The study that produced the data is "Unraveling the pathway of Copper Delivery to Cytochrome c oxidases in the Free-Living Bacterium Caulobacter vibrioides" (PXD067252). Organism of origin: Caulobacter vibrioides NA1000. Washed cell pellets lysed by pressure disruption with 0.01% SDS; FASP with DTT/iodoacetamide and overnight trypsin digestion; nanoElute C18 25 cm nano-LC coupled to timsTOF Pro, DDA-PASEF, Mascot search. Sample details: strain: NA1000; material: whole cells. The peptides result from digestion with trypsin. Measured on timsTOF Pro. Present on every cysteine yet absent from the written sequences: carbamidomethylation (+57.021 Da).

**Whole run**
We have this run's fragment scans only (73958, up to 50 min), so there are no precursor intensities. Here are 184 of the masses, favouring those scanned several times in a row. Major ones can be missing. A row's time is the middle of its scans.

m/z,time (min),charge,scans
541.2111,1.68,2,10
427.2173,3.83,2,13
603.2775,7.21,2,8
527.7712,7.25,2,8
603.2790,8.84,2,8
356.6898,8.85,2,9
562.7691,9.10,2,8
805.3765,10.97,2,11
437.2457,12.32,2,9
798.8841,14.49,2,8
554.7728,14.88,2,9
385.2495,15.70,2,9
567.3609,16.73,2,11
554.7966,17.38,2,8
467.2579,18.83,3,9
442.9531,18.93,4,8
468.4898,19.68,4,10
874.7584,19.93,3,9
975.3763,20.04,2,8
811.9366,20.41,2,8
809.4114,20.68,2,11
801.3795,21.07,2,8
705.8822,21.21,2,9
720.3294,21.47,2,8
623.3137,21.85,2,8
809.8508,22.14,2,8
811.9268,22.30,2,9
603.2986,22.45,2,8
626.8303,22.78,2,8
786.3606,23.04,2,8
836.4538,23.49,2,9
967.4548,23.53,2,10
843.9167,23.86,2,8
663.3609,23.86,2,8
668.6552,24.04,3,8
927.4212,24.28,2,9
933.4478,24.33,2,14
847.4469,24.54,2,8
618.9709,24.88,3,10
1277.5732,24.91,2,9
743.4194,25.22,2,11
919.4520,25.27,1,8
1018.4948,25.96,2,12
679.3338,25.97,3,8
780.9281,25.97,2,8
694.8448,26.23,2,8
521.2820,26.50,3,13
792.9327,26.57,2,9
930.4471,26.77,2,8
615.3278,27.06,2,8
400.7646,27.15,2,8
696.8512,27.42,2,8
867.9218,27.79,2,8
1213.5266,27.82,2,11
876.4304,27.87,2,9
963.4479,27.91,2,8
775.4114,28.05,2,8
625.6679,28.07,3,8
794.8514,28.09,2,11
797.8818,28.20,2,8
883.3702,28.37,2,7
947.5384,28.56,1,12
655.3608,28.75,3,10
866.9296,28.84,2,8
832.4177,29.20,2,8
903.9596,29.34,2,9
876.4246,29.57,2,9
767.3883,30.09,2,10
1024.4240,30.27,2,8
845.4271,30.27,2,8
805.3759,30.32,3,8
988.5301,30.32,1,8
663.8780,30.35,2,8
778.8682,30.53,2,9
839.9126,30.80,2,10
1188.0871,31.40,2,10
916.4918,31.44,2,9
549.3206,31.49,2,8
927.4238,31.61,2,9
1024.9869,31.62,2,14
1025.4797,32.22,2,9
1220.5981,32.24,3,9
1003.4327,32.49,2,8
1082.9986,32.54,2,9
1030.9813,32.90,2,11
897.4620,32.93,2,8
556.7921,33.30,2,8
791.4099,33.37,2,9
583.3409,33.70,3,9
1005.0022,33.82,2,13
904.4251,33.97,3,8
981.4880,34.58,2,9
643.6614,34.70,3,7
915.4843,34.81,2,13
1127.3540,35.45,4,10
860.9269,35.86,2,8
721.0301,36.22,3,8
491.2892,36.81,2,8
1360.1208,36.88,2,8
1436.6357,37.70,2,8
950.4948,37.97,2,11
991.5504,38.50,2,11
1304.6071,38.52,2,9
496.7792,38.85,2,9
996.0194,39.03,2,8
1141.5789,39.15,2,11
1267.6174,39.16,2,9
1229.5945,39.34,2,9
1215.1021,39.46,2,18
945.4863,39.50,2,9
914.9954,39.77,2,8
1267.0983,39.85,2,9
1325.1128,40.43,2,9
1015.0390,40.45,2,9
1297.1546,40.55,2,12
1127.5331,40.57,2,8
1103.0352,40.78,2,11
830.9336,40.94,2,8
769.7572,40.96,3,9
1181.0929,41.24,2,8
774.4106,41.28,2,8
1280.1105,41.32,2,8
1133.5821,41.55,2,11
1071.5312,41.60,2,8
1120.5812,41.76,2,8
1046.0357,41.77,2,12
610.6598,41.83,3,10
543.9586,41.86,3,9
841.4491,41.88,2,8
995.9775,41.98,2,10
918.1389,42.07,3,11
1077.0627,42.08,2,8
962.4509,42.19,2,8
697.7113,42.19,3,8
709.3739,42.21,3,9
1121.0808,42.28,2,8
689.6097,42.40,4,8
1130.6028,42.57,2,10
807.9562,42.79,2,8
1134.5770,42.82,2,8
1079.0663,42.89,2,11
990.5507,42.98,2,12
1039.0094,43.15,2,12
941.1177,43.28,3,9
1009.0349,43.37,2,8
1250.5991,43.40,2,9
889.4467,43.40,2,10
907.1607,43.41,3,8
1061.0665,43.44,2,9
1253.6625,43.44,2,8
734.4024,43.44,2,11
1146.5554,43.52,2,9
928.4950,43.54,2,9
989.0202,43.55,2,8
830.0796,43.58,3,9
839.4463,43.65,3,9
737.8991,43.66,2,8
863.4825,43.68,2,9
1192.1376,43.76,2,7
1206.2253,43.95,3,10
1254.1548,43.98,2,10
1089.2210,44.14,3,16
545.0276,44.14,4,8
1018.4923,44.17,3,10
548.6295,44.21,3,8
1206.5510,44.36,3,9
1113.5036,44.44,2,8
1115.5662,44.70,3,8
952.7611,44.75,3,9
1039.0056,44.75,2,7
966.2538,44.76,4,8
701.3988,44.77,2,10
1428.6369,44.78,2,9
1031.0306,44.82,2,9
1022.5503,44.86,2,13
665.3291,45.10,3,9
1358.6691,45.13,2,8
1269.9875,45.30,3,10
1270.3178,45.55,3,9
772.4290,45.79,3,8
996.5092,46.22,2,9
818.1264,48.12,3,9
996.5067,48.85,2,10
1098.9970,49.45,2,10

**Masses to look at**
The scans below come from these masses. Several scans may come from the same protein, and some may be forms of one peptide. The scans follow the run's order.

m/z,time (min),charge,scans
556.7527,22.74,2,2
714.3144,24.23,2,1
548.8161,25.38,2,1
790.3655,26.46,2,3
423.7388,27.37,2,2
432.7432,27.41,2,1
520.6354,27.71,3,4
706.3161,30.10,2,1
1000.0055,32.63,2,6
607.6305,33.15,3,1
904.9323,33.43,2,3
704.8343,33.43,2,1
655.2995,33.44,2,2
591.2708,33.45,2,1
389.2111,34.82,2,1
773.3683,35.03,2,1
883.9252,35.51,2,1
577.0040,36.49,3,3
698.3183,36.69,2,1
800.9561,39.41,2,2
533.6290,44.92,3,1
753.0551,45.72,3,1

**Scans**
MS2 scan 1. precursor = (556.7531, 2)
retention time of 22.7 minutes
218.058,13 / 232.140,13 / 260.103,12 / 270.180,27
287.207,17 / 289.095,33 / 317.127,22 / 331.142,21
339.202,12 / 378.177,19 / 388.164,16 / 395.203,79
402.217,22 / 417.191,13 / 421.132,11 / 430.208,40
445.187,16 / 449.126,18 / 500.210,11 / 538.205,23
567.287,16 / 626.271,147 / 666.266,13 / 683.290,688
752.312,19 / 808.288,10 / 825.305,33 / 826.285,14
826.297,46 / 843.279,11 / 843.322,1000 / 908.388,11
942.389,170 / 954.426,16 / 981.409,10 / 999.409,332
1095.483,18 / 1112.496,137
ID: IGVCGACYGR
Probability: 99%
Source protein: DNA-directed RNA polymerase subunit beta' (rpoC, Q9AAU1)
Peak labels: 843.322 = y7, 683.290 = y6, 999.409 = y9, 942.389 = y8, 626.271 = y5, 1112.496 = p, 395.203 = y3, 826.297 = y7-NH3, 430.208 = b4, 289.095 = internal CGA, 270.180 = b3, 538.205 = y4-NH3, 402.217 = a4, 317.127 = internal GVC, 378.177 = y3-NH3, 449.126 = internal CGAC, 388.164 = internal VCGA, 218.058 = internal CG, 666.266 = y6-NH3, 232.140 = y2, 500.210 = y9^2+

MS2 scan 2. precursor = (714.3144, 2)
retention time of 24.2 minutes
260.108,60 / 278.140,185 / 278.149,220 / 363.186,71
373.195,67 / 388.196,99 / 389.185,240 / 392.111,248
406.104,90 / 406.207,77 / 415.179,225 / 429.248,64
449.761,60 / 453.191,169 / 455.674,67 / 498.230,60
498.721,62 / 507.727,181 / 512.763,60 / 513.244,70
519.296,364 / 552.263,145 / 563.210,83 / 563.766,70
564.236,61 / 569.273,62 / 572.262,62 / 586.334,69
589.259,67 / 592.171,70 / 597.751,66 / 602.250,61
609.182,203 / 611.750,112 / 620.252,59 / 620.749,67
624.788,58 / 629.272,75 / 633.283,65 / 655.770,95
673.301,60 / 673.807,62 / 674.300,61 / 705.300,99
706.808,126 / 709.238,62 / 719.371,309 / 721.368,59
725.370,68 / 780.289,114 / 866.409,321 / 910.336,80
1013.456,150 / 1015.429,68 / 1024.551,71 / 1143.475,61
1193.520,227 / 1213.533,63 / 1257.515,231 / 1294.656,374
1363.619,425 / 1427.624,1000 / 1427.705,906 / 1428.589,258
ID: VADEM(+15.99)M(+15.99)AELQMK
Probability: 99%
Source protein: DNA-directed RNA polymerase subunit beta' (rpoC, Q9AAU1)
Peak labels: 1427.624 = p, 519.296 = y4, 866.409 = y7, 719.371 = y6, 392.111 = internal DEM(+15.99), 389.185 = y3-NH3, 1257.515 = y10, 1193.520 = y10-CH4SO, 415.179 = b4, 278.149 = y2, 1013.456 = y8, 780.289 = b7, 705.300 = p-H2O^2+, 655.770 = y11-H2O^2+, 406.207 = y3, 629.272 = y10^2+, 620.749 = y10-NH3^2+, 498.721 = y8-NH3^2+, 498.230 = y8-H2O^2+, 620.252 = y10-H2O^2+

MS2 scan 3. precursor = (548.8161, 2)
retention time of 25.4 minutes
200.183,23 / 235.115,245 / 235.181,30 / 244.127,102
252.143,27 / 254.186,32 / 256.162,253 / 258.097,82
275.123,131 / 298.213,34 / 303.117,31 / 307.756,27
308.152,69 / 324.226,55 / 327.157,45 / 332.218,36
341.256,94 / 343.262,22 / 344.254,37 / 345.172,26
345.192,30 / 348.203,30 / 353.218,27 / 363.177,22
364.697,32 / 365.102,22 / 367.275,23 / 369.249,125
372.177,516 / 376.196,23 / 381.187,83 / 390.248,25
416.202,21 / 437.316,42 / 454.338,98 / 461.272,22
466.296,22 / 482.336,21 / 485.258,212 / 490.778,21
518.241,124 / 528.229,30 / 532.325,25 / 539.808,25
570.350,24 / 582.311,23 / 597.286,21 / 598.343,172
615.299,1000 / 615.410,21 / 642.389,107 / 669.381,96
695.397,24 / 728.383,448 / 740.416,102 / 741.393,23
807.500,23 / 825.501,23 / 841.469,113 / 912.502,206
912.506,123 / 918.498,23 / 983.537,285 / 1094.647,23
ID: IAALLPHHPQ
Probability: 99%
Source protein: DNA-directed RNA polymerase subunit beta' (rpoC, Q9AAU1)
Peak labels: 615.299 = y5, 372.177 = internal PHH, 728.383 = y6, 983.537 = y9, 256.162 = b3, 485.258 = internal LPHH, 275.123 = internal HH, 369.249 = b4, 518.241 = y4, 912.506 = y8, 841.469 = y7, 244.127 = y2, 454.338 = a5, 341.256 = a4, 381.187 = y3, 308.152 = y5^2+, 324.226 = internal LLP, 298.213 = internal ALL, 364.697 = y6^2+, 348.203 = internal LPH, 539.808 = p-H2O^2+, 363.177 = y3-H2O, 482.336 = b5

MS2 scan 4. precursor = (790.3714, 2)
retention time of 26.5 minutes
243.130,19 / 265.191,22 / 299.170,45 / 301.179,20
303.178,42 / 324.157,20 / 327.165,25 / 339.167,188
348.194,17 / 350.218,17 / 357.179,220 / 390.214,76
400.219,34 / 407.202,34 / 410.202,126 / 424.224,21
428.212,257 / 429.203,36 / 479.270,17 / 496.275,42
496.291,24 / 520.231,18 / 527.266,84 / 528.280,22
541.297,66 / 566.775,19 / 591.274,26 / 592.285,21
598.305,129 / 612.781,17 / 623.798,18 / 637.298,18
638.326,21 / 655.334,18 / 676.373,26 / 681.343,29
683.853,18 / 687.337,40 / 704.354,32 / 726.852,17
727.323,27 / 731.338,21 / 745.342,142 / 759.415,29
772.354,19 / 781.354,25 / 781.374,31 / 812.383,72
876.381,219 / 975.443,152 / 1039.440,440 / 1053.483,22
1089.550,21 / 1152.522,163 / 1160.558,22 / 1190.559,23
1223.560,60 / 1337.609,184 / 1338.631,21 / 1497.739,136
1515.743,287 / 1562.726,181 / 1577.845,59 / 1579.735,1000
ID: EINAIYMM(+15.99)AHSGAR
Probability: 99%
Source protein: DNA-directed RNA polymerase subunit beta' (rpoC, Q9AAU1)
Peak labels: 1579.735 = p, 1039.440 = y9, 428.212 = b4, 357.179 = b3, 876.381 = y8, 339.167 = b3-H2O, 1337.609 = y12, 1152.522 = y10, 975.443 = y9-CH4SO, 745.342 = y7, 598.305 = y6, 410.202 = b4-H2O, 527.266 = y5, 390.214 = y4, 812.383 = y8-CH4SO, 541.297 = b5, 1223.560 = y11, 299.170 = internal INA, 303.178 = y3, 687.337 = b6-NH3, 400.219 = a4, 704.354 = b6, 781.374 = p-H2O^2+, 681.343 = y7-CH4SO, 727.323 = y7-H2O, 1053.483 = b9, 243.130 = b2, 520.231 = y9^2+, 348.194 = internal AIY

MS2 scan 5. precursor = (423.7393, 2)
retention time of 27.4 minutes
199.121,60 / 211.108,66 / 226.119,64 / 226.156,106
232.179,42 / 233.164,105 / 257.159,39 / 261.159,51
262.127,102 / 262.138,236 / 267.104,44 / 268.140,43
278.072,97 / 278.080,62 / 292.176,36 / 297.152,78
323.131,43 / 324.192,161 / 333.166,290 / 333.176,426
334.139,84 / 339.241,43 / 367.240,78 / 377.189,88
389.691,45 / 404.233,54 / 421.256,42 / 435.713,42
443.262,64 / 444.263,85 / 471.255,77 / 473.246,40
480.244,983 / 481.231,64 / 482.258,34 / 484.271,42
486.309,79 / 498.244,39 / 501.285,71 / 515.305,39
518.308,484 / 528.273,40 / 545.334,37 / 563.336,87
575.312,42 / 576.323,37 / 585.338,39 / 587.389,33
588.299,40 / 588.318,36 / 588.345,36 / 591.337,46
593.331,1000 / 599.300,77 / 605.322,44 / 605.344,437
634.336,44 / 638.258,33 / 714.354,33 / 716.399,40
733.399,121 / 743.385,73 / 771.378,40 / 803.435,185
ID: AT(-18.01)VIFADK
Probability: 85%
Source protein: DNA-directed RNA polymerase subunit beta' (rpoC, Q9AAU1)
Peak labels: 593.331 = y5, 480.244 = y4, 333.176 = y3, 262.138 = y2, 226.156 = a3, 334.139 = internal FAD, 443.262 = internal T(-18.01)VIF, 575.312 = y5-H2O, 585.338 = b6

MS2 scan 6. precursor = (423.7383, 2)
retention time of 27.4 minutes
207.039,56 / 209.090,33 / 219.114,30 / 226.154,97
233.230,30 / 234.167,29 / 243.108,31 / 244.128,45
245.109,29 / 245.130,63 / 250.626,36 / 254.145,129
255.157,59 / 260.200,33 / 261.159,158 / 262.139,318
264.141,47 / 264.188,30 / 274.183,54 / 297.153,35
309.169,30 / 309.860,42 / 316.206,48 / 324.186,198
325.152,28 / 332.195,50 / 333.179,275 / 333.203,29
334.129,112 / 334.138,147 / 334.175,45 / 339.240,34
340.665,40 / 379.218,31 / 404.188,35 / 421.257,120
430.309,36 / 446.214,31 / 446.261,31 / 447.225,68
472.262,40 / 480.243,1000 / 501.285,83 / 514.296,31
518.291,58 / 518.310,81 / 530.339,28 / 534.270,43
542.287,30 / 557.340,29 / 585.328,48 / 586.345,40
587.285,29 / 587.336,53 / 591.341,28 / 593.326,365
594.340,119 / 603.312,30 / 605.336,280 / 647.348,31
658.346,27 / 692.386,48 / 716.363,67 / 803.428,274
The same precursor as scan 5 and at about the same time. Recurring here: scan 5's b6, y2, y3, y4 and y5.
ID: AT(-18.01)VIFADK
Probability: 90%
Source protein: DNA-directed RNA polymerase subunit beta' (rpoC, Q9AAU1)
Peak labels: 480.243 = y4, 593.326 = y5, 262.139 = y2, 333.179 = y3, 261.159 = internal IF, 334.138 = internal FAD, 254.145 = b3, 226.154 = a3, 332.195 = internal IFA, 585.328 = b6, 692.386 = y6, 244.128 = y2-H2O, 379.218 = y7-H2O^2+, 514.296 = b5, 245.109 = y2-NH3, 557.340 = a6

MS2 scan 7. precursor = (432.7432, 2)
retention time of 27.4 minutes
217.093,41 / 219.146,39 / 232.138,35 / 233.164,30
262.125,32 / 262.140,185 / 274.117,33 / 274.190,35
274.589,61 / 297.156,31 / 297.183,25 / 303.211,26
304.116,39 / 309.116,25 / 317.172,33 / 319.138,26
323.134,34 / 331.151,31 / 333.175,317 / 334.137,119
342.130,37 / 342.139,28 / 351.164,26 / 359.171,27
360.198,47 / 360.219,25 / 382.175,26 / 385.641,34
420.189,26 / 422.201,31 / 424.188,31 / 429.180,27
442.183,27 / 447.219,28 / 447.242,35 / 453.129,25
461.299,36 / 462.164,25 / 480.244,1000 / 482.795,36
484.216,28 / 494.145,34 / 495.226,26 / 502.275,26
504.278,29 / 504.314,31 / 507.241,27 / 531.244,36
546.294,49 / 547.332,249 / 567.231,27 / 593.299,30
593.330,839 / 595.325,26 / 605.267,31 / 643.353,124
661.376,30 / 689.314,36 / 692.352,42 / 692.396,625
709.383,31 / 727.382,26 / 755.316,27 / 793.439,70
Compared with scan 5, this peptide measures about 18.01 Da heavier. Shared peaks include scan 5's y2, y3, y4 and y5.
ID: ATVIFADK
Probability: 99%
Source protein: DNA-directed RNA polymerase subunit beta' (rpoC, Q9AAU1)
Peak labels: 480.244 = y4, 593.330 = y5, 692.396 = y6, 333.175 = y3, 262.140 = y2, 334.137 = internal FAD, 793.439 = y7

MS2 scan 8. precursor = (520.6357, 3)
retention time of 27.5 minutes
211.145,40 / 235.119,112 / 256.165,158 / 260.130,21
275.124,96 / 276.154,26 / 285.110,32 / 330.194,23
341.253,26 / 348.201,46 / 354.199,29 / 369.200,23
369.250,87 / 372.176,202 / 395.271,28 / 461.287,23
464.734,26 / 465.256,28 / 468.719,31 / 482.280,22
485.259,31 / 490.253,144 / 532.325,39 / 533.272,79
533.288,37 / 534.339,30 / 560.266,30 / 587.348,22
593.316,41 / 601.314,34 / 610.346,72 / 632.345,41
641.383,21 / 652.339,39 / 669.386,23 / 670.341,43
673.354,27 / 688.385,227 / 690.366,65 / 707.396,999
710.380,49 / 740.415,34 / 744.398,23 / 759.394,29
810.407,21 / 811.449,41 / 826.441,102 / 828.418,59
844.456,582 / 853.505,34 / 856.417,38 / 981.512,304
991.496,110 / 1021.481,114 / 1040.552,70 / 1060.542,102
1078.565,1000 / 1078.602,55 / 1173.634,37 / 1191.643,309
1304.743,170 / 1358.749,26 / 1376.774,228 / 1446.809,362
Compared with scan 3, the neutral mass is about 463.27 Da heavier. The peaks in common include scan 3's b3 and b4. Moved by the same mass: scan 3's y2 to 707.396 (y6 here), y3 to 844.456 (y7 here), y4 to 981.512 (y8 here), y5 to 1078.565 (y9 here), y6 to 1191.643 (y10 here).
ID: IAALLPHHPQIGHR
Probability: 99%
Source protein: DNA-directed RNA polymerase subunit beta' (rpoC, Q9AAU1)
Peak labels: 1078.565 = y9, 707.396 = y6, 844.456 = y7, 1446.809 = y13, 1191.643 = y10, 981.512 = y8, 688.385 = y12^2+, 372.176 = internal PHH, 1304.743 = y11, 256.165 = b3, 235.119 = internal PH, 275.124 = internal HH, 369.250 = b4, 610.346 = y5, 690.366 = y6-NH3, 1078.602 = b10, 348.201 = internal LPH, 593.316 = y5-NH3, 211.145 = internal LP, 853.505 = b8, 485.259 = internal LPHH, 354.199 = y6^2+, 465.256 = y4-NH3, 1358.749 = y12-NH3, 341.253 = a4, 369.200 = y3, 461.287 = internal LLPH, 482.280 = y4, 587.348 = b11-H2O^2+

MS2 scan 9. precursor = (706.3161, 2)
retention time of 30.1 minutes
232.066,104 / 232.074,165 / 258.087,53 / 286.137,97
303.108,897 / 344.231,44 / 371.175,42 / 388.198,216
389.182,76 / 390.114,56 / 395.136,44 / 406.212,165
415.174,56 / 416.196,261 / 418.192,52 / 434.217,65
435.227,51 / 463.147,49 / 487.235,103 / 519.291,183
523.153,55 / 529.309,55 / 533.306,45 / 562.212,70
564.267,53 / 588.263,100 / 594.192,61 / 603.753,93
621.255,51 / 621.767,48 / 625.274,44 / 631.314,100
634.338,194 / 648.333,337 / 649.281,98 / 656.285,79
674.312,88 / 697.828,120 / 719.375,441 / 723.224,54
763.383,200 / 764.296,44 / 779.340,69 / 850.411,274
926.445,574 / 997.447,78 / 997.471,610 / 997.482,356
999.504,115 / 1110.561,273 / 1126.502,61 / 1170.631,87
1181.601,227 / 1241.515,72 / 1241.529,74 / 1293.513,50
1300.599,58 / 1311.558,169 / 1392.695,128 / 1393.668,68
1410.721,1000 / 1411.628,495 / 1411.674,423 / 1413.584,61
Compared with scan 2, the neutral mass is about 16.00 Da lighter. Recurring here: that scan's b4, y3, y4 and y6. Moved by the same mass: that scan's b7 to 764.296, y7 to 850.411, y8 to 997.447, y10 to 1241.515.
ID: VADEM(+15.99)MAELQMK
Probability: 99%
Source protein: DNA-directed RNA polymerase subunit beta' (rpoC, Q9AAU1)
Peak labels: 719.375 = y6, 648.333 = y5, 850.411 = y7, 388.198 = y3-H2O, 519.291 = y4, 406.212 = y3, 631.314 = y5-NH3, 286.137 = b3, 674.312 = p-CH4SO^2+, 997.447 = y8, 389.182 = y3-NH3, 1241.515 = y10, 562.212 = b5, 1126.502 = y9, 415.174 = b4, 621.255 = y10^2+, 764.296 = b7

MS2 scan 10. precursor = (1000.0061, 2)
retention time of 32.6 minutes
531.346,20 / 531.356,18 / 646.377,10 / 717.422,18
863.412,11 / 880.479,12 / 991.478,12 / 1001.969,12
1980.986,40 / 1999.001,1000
ID: KLAEEYEQQYADGLITK
Probability: 90%
Source protein: DNA-directed RNA polymerase subunit beta' (rpoC, Q9AAU1)
Peak labels: 1999.001 = p, 531.346 = y5, 717.422 = y7, 880.479 = y8, 991.478 = b8, 863.412 = b7, 646.377 = y6

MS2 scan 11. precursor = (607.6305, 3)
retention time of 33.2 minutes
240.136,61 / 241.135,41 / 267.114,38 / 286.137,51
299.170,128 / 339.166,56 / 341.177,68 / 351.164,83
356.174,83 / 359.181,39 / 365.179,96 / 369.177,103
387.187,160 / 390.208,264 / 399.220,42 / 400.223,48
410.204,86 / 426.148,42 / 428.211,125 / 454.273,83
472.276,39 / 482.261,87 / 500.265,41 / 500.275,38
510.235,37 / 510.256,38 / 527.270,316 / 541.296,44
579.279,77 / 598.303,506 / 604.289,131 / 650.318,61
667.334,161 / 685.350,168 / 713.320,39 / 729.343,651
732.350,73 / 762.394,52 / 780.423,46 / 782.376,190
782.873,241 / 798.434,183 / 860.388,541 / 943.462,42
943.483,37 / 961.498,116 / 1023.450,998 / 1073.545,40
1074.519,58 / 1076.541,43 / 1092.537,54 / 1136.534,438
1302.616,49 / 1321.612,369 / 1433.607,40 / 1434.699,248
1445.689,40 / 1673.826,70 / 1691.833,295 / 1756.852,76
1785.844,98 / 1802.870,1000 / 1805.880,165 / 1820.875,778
Against scan 4, the neutral mass is about 241.14 Da heavier. The peaks in common include scan 4's y4, y5 and y6.
ID: EKEINAIYMMAHSGAR
Probability: 99%
Source protein: DNA-directed RNA polymerase subunit beta' (rpoC, Q9AAU1)
Peak labels: 1023.450 = y9, 1820.875 = p, 729.343 = y7, 860.388 = y8, 598.303 = y6, 1136.534 = y10, 1321.612 = y12, 527.270 = y5, 1691.833 = y15, 390.208 = y4, 1434.699 = y13, 782.873 = y14^2+ M+1, 782.376 = y14^2+, 798.434 = b7, 685.350 = b6, 667.334 = b6-H2O, 387.187 = b3, 604.289 = y11^2+, 299.170 = internal INA, 428.211 = internal EINA, 961.498 = b8, 369.177 = b3-H2O, 365.179 = y7^2+, 482.261 = b4-H2O, 356.174 = y7-H2O^2+, 1673.826 = y15-H2O, 240.136 = b2-H2O, 1074.519 = b9-H2O, 1092.537 = b9, 780.423 = b7-H2O, 472.276 = a4, 500.275 = b4, 943.483 = b8-H2O

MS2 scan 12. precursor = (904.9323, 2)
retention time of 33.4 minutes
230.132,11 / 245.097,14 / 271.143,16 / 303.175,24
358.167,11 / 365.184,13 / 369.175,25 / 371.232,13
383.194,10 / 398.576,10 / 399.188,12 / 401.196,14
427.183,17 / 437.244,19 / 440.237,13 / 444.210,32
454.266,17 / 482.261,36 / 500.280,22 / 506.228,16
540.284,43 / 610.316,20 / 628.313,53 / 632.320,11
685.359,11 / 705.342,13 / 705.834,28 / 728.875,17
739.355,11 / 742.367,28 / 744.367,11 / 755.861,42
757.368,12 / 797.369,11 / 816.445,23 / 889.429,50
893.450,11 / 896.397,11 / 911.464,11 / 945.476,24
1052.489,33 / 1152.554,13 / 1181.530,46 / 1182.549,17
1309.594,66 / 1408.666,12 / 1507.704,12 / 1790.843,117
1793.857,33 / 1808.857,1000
ID: EGLTVQEYFNSTHGAR
Probability: 99%
Source protein: DNA-directed RNA polymerase subunit beta' (rpoC, Q9AAU1)
Peak labels: 1808.857 = p, 1309.594 = y11, 628.313 = y6, 889.429 = y8, 1181.530 = b10, 482.261 = b5-H2O, 1052.489 = y9, 742.367 = y7, 303.175 = y3, 500.280 = b5, 610.316 = b6-H2O, 401.196 = b4, 440.237 = y4, 1408.666 = y12, 757.368 = b7, 739.355 = b7-H2O, 383.194 = b4-H2O

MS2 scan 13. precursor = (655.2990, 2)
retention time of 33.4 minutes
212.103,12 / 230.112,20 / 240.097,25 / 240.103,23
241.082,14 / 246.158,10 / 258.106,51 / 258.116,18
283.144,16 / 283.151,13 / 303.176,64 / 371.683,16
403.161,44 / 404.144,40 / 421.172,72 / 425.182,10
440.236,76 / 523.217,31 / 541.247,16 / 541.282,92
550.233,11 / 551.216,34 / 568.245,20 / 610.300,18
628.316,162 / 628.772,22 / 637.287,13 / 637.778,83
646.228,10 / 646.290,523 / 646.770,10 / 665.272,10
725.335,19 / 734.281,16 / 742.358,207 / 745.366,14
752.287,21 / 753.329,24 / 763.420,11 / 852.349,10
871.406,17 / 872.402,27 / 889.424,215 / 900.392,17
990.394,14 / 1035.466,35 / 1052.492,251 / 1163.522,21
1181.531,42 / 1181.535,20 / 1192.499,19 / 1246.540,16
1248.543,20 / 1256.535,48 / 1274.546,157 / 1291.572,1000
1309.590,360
Against scan 12, this peptide measures about 499.27 Da lighter. The peaks in common include that scan's y3, y4, y6, y7, y8 and y9. Shifted by that mass: scan 12's b7 to 258.106 (b2 here).
ID: QEYFNSTHGAR
Probability: 99%
Source protein: DNA-directed RNA polymerase subunit beta' (rpoC, Q9AAU1)
Peak labels: 646.290 = p-H2O^2+, 1309.590 = p, 1052.492 = y9, 889.424 = y8, 742.358 = y7, 628.316 = y6, 541.282 = y5, 440.236 = y4, 421.172 = b3, 303.176 = y3, 258.106 = b2, 403.161 = b3-H2O, 404.144 = b3-NH3, 1035.466 = y9-NH3, 551.216 = b4-NH3, 872.402 = y8-NH3, 240.097 = b2-H2O, 1163.522 = y10-H2O, 752.287 = b6-NH3, 568.245 = b4, 1181.535 = y10, 230.112 = a2, 725.335 = y7-NH3, 610.300 = y6-H2O, 871.406 = y8-H2O, 371.683 = y7^2+, 990.394 = b8-NH3, 241.082 = b2-NH3, 550.233 = b4-H2O, 852.349 = b7-H2O, 246.158 = y2, 425.182 = internal YFN

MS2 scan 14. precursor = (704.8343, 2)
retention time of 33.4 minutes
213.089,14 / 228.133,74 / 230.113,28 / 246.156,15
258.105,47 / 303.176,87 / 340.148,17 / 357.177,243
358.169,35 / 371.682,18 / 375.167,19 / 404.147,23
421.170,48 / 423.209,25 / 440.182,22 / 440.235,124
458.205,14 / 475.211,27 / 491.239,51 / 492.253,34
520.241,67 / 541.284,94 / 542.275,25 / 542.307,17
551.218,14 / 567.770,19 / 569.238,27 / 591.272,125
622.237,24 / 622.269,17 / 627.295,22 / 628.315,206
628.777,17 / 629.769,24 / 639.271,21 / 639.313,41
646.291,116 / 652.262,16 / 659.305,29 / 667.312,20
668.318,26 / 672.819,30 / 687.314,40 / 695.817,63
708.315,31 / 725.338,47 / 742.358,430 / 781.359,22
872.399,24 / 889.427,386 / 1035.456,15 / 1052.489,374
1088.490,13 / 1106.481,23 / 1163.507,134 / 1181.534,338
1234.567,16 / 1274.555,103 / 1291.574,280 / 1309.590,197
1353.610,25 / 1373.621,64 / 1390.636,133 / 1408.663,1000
Against scan 13, this peptide measures about 99.07 Da heavier. Shared peaks include scan 13's y4, y5, y6, y7, y7^2+, y8, y9 and y10. Moved by the same mass: that scan's b2 to 357.177 (b3 here), b3 to 520.241 (b4 here), b4 to 667.312 (b5 here).
ID: VQEYFNSTHGAR
Probability: 99%
Source protein: DNA-directed RNA polymerase subunit beta' (rpoC, Q9AAU1)
Peak labels: 1408.663 = p, 742.358 = y7, 889.427 = y8, 1052.489 = y9, 1181.534 = y10, 1291.574 = y11-H2O, 357.177 = b3, 628.315 = y6, 1309.590 = y11, 1163.507 = b10, 591.272 = y10^2+, 440.235 = y4, 646.291 = y11-H2O^2+, 541.284 = y5, 303.176 = y3, 228.133 = b2, 520.241 = b4, 421.170 = internal QEY, 725.338 = y7-NH3, 639.313 = a5, 423.209 = y4-NH3, 872.399 = y8-NH3, 1106.481 = b9, 440.182 = internal EYF, 781.359 = b6, 667.312 = b5, 371.682 = y7^2+, 340.148 = b3-NH3, 1035.456 = y9-NH3, 246.156 = y2, 1088.490 = b9-H2O

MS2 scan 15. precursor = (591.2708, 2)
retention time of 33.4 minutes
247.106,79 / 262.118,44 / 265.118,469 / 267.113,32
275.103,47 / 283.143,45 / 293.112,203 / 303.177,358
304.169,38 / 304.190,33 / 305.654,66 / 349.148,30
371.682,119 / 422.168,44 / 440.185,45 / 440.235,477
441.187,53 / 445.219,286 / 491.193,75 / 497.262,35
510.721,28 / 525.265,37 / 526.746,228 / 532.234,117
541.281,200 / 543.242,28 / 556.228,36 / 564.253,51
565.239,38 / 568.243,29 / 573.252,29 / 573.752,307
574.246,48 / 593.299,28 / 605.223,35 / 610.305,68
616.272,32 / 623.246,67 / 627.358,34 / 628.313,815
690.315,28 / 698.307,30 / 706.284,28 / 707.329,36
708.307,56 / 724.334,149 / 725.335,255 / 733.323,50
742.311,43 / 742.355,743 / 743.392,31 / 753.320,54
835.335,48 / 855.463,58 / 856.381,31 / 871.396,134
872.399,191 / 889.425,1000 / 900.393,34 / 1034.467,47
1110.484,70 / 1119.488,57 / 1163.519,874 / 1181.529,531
Compared with scan 13, the neutral mass is about 128.06 Da lighter. Shared peaks include scan 13's y3, y4, y5, y6, y7, y7^2+ and y8. Moved by the same mass: that scan's b3 to 293.112 (b2 here), b4 to 440.185 (b3 here).
ID: EYFNSTHGAR
Probability: 99%
Source protein: DNA-directed RNA polymerase subunit beta' (rpoC, Q9AAU1)
Peak labels: 889.425 = y8, 628.313 = y6, 742.355 = y7, 1181.529 = p, 440.235 = y4, 265.118 = a2, 303.177 = y3, 445.219 = y8^2+, 725.335 = y7-NH3, 526.746 = y9^2+, 293.112 = b2, 541.281 = y5, 872.399 = y8-NH3, 371.682 = y7^2+, 610.305 = y6-H2O, 623.246 = b5-H2O, 305.654 = y6-H2O^2+, 275.103 = b2-H2O, 1034.467 = y9-H2O, 440.185 = b3, 262.118 = internal FN, 422.168 = b3-H2O, 742.311 = b6, 349.148 = internal FNS

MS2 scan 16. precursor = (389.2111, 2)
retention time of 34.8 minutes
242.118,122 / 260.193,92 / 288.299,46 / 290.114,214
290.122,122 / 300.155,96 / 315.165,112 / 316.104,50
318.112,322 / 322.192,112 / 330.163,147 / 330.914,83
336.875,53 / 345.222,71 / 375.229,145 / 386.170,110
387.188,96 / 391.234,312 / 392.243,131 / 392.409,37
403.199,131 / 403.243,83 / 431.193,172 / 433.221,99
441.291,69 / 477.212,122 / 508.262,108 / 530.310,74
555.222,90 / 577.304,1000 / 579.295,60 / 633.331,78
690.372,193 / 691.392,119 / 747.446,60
ID: SLADMLK
Probability: 90%
Source protein: DNA-directed RNA polymerase subunit beta' (rpoC, Q9AAU1)
Peak labels: 577.304 = y5, 318.112 = internal ADM, 391.234 = y3, 690.372 = y6, 431.193 = internal LADM, 300.155 = internal LAD, 387.188 = b4, 260.193 = y2

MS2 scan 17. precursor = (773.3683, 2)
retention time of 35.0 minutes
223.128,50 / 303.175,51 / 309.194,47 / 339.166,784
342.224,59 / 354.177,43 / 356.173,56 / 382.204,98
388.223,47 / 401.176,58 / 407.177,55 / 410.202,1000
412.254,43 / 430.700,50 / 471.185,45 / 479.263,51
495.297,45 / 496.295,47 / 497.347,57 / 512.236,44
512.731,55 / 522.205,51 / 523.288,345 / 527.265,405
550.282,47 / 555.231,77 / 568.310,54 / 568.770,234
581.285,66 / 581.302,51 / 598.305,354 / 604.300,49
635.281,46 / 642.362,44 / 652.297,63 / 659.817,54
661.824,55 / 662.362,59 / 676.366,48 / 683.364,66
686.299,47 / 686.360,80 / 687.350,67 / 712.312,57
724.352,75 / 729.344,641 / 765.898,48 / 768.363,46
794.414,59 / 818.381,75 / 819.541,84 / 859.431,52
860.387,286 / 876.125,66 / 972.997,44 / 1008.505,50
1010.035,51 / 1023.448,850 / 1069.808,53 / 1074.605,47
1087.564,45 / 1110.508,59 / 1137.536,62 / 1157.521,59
Compared with scan 4, the neutral mass is about 34.01 Da lighter. The peaks in common include scan 4's y3, y5 and y6.
ID: (-18.01)-EINAIYMMAHSGAR
Probability: 75%
Source protein: DNA-directed RNA polymerase subunit beta' (rpoC, Q9AAU1), if the peptide is right
Peak labels: 410.202 = b4, 1023.448 = y9, 339.166 = b3, 729.344 = y7, 527.265 = y5, 598.305 = y6, 523.288 = b5, 860.387 = y8, 568.770 = y10^2+, 581.285 = y6-NH3, 652.297 = y12-H2O^2+, 712.312 = y7-NH3, 356.173 = y7-H2O^2+, 303.175 = y3, 430.700 = y8^2+, 471.185 = internal MMAH, 412.254 = internal INAI

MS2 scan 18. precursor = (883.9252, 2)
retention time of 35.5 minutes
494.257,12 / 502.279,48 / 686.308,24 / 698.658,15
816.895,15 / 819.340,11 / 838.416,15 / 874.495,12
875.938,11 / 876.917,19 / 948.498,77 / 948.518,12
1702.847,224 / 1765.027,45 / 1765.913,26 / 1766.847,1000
ID: M(+15.99)LQESVDALFDNGRR
Probability: 60%
Source protein: DNA-directed RNA polymerase subunit beta' (rpoC, Q9AAU1), if the peptide is right
Peak labels: 1766.847 = p, 948.498 = y8, 502.279 = y4, 686.308 = b6-H2O, 819.340 = b7

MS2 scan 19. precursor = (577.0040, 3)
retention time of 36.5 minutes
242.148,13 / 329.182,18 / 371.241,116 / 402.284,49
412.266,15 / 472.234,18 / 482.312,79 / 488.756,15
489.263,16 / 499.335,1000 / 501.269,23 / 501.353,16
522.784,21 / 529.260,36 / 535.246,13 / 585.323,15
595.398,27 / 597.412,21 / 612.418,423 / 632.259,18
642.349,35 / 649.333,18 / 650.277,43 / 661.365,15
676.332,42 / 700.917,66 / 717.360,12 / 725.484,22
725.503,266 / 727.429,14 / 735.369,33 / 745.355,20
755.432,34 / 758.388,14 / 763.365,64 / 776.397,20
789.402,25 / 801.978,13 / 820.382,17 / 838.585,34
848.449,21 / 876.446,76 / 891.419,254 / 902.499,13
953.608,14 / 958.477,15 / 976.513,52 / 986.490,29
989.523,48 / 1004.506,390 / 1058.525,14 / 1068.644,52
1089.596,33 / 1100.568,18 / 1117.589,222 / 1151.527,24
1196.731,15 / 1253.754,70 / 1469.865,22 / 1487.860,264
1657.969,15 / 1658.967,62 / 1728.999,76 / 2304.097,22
ID: AGISFGKDDIIIPVRK
Probability: 99%
Source protein: DNA-directed RNA polymerase subunit beta' (rpoC, Q9AAU1)
Peak labels: 499.335 = y4, 612.418 = y5, 1004.506 = b10, 725.503 = y6, 1487.860 = y13, 891.419 = b9, 1117.589 = b11, 482.312 = y4-NH3, 1728.999 = p, 1253.754 = y11, 700.917 = y12^2+, 1068.644 = y9, 976.513 = a10, 402.284 = y3, 838.585 = y7, 1089.596 = a11, 986.490 = b10-H2O, 595.398 = y5-NH3, 1469.865 = y13-H2O, 776.397 = b8, 1100.568 = b11-NH3, 329.182 = b4, 661.365 = b7, 1196.731 = y10, 1657.969 = y15, 758.388 = b8-H2O, 953.608 = y8, 242.148 = b3

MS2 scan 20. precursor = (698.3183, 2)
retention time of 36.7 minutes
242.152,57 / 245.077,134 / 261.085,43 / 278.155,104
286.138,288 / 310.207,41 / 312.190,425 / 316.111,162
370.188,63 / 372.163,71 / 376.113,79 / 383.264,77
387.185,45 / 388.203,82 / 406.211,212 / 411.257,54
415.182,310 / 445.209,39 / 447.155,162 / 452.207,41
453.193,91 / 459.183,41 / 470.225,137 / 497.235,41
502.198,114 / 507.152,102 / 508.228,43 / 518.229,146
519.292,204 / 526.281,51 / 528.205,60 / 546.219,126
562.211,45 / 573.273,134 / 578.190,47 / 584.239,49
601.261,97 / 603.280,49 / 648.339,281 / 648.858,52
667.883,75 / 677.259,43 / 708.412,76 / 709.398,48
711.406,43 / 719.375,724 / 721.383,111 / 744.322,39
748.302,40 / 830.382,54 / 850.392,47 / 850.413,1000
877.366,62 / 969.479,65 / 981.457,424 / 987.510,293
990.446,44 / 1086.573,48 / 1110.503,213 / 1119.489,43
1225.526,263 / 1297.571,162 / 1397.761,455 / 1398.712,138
Compared with scan 9, this peptide measures about 16.00 Da lighter. Shared peaks include that scan's b3, b4, y3, y4, y5, y6 and y7. Moved by the same mass: that scan's b5 to 546.219, b7 to 748.302, y8 to 981.457, y9 to 1110.503, y10 to 1225.526.
ID: VADEMMAELQMK
Probability: 99%
Source protein: DNA-directed RNA polymerase subunit beta' (rpoC, Q9AAU1)
Peak labels: 850.413 = y7, 719.375 = y6, 981.457 = y8, 415.182 = b4, 286.138 = b3, 648.339 = y5, 1225.526 = y10, 1110.503 = y9, 406.211 = y3, 519.292 = y4, 447.155 = internal ADEM, 316.111 = internal ADE, 518.229 = a5, 245.077 = internal DE, 546.219 = b5, 278.155 = y2, 388.203 = y3-H2O, 528.205 = b5-H2O, 387.185 = a4, 990.446 = b9, 677.259 = b6, 748.302 = b7, 445.209 = internal MAEL

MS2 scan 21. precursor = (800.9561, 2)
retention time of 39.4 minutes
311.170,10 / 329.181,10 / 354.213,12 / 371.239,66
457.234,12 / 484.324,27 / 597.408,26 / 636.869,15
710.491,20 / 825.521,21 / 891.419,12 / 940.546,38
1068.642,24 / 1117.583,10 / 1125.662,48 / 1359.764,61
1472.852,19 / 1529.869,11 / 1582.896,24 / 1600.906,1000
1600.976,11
Compared with scan 19, this peptide measures about 128.09 Da lighter. The peaks in common include scan 19's b4, b9 and b11. Shifted by that mass: that scan's y4 to 371.239 (y3 here), y5 to 484.324 (y4 here), y6 to 597.408 (y5 here), y7 to 710.491 (y6 here), y8 to 825.521 (y7 here).
ID: AGISFGKDDIIIPVR
Probability: 99%
Source protein: DNA-directed RNA polymerase subunit beta' (rpoC, Q9AAU1)
Peak labels: 1600.906 = p, 371.239 = y3, 1359.764 = y12, 1125.662 = y10, 940.546 = y8, 484.324 = y4, 597.408 = y5, 1068.642 = y9, 825.521 = y7, 710.491 = y6, 1472.852 = y13, 636.869 = y11^2+, 354.213 = y3-NH3, 891.419 = b9, 1529.869 = y14, 1117.583 = b11, 311.170 = b4-H2O, 329.181 = b4

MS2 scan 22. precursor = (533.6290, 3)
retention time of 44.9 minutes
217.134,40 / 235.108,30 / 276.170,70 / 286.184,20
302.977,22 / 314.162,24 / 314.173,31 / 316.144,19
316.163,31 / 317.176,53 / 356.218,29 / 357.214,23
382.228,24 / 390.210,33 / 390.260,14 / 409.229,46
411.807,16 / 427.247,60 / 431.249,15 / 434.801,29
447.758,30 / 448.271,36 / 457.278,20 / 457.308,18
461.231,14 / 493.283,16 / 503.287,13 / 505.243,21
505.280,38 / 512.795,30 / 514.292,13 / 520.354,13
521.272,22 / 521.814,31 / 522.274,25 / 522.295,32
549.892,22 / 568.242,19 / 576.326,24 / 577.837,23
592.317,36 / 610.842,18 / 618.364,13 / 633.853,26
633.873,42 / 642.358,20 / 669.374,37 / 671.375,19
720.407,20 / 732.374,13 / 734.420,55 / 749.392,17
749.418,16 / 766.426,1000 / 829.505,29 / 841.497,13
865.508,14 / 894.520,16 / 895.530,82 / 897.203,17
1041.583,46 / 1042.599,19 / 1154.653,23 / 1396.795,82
ID: MALELFKPFIYAR
Probability: 99%
Source protein: DNA-directed RNA polymerase subunit beta' (rpoC, Q9AAU1)
Peak labels: 766.426 = y6, 1396.795 = y11, 276.170 = internal FK, 734.420 = y12^2+, 1041.583 = y8, 505.280 = y4-NH3, 669.374 = y5, 522.295 = y4, 316.163 = b3, 235.108 = internal YA, 447.758 = y7^2+, 356.218 = internal LEL, 633.853 = y10-NH3^2+, 577.837 = y9^2+, 1154.653 = y9, 521.272 = internal PFIY, 642.358 = y10^2+, 749.392 = y6-NH3, 894.520 = y7, 503.287 = internal LELF

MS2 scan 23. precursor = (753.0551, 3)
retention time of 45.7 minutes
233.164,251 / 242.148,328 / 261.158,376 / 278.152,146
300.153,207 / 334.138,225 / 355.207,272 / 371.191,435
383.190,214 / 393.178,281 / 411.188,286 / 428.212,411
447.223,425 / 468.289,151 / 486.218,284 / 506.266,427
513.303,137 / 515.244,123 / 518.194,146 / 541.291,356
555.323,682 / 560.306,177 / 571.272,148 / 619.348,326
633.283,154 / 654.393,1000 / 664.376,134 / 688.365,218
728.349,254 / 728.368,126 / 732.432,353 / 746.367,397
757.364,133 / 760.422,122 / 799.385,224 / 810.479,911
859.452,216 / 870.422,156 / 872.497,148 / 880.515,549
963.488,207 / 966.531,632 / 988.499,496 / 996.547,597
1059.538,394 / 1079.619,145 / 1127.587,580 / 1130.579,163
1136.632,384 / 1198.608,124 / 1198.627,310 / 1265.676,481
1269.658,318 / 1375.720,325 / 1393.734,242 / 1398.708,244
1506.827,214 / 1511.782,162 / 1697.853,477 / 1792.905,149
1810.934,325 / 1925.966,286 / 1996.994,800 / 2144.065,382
ID: IFADLGEIEAAMDAGVVSLHAK
Probability: 99%
Source protein: DNA-directed RNA polymerase subunit beta' (rpoC, Q9AAU1)
Peak labels: 654.393 = y6, 810.479 = y8, 1996.994 = y20, 555.323 = y5, 996.547 = y10, 1127.587 = y11, 988.499 = b9, 1697.853 = y17, 447.223 = b4, 746.367 = b7, 1059.538 = b10, 2144.065 = y21, 261.158 = b2, 1810.934 = y18, 1269.658 = y13, 1198.627 = y12, 1925.966 = y19, 355.207 = y3, 233.164 = a2, 1398.708 = y14, 334.138 = internal FAD, 859.452 = b8, 300.153 = internal ADL, 963.488 = y19^2+, 560.306 = b5, 1130.579 = b11, 1511.782 = y15, 468.289 = y4, 1792.905 = y18-H2O, 728.368 = b7-H2O

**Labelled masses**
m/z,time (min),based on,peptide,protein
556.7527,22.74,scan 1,IGVCGACYGR,rpoC
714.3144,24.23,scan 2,VADEM(+15.99)M(+15.99)AELQMK,rpoC
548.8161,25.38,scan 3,IAALLPHHPQ,rpoC
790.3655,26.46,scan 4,EINAIYMM(+15.99)AHSGAR,rpoC
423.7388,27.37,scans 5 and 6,AT(-18.01)VIFADK,rpoC
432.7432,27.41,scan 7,ATVIFADK,rpoC
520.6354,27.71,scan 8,IAALLPHHPQIGHR,rpoC
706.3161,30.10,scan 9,VADEM(+15.99)MAELQMK,rpoC
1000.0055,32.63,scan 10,KLAEEYEQQYADGLITK,rpoC
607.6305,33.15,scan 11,EKEINAIYMMAHSGAR,rpoC
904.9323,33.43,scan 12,EGLTVQEYFNSTHGAR,rpoC
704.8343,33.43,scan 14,VQEYFNSTHGAR,rpoC
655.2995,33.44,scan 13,QEYFNSTHGAR,rpoC
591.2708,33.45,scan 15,EYFNSTHGAR,rpoC
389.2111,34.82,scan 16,SLADMLK,rpoC
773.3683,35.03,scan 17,(-18.01)-EINAIYMMAHSGAR (uncertain),"rpoC, if the peptide is right"
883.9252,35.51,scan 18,M(+15.99)LQESVDALFDNGRR (uncertain),"rpoC, if the peptide is right"
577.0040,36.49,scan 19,AGISFGKDDIIIPVRK,rpoC
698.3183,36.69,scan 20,VADEMMAELQMK,rpoC
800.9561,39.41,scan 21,AGISFGKDDIIIPVR,rpoC
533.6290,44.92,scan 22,MALELFKPFIYAR,rpoC
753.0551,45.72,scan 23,IFADLGEIEAAMDAGVVSLHAK,rpoC

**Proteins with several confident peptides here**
- Scans 1, 2, 3, 4, 5, 6, 7, 8, 9, 10, 11, 12, 13, 14, 15, 16, 19, 20, 21, 22 and 23: 17 peptides of DNA-directed RNA polymerase subunit beta' (rpoC, Q9AAU1). These scans cover residues 328-334, 374-386, 528-549, 577-590, 616-623, 635-650, 659-675, 693-704, 712-727, 761-776 and 888-897 of its 1396 residues. Scans 17 and 18 may belong here too.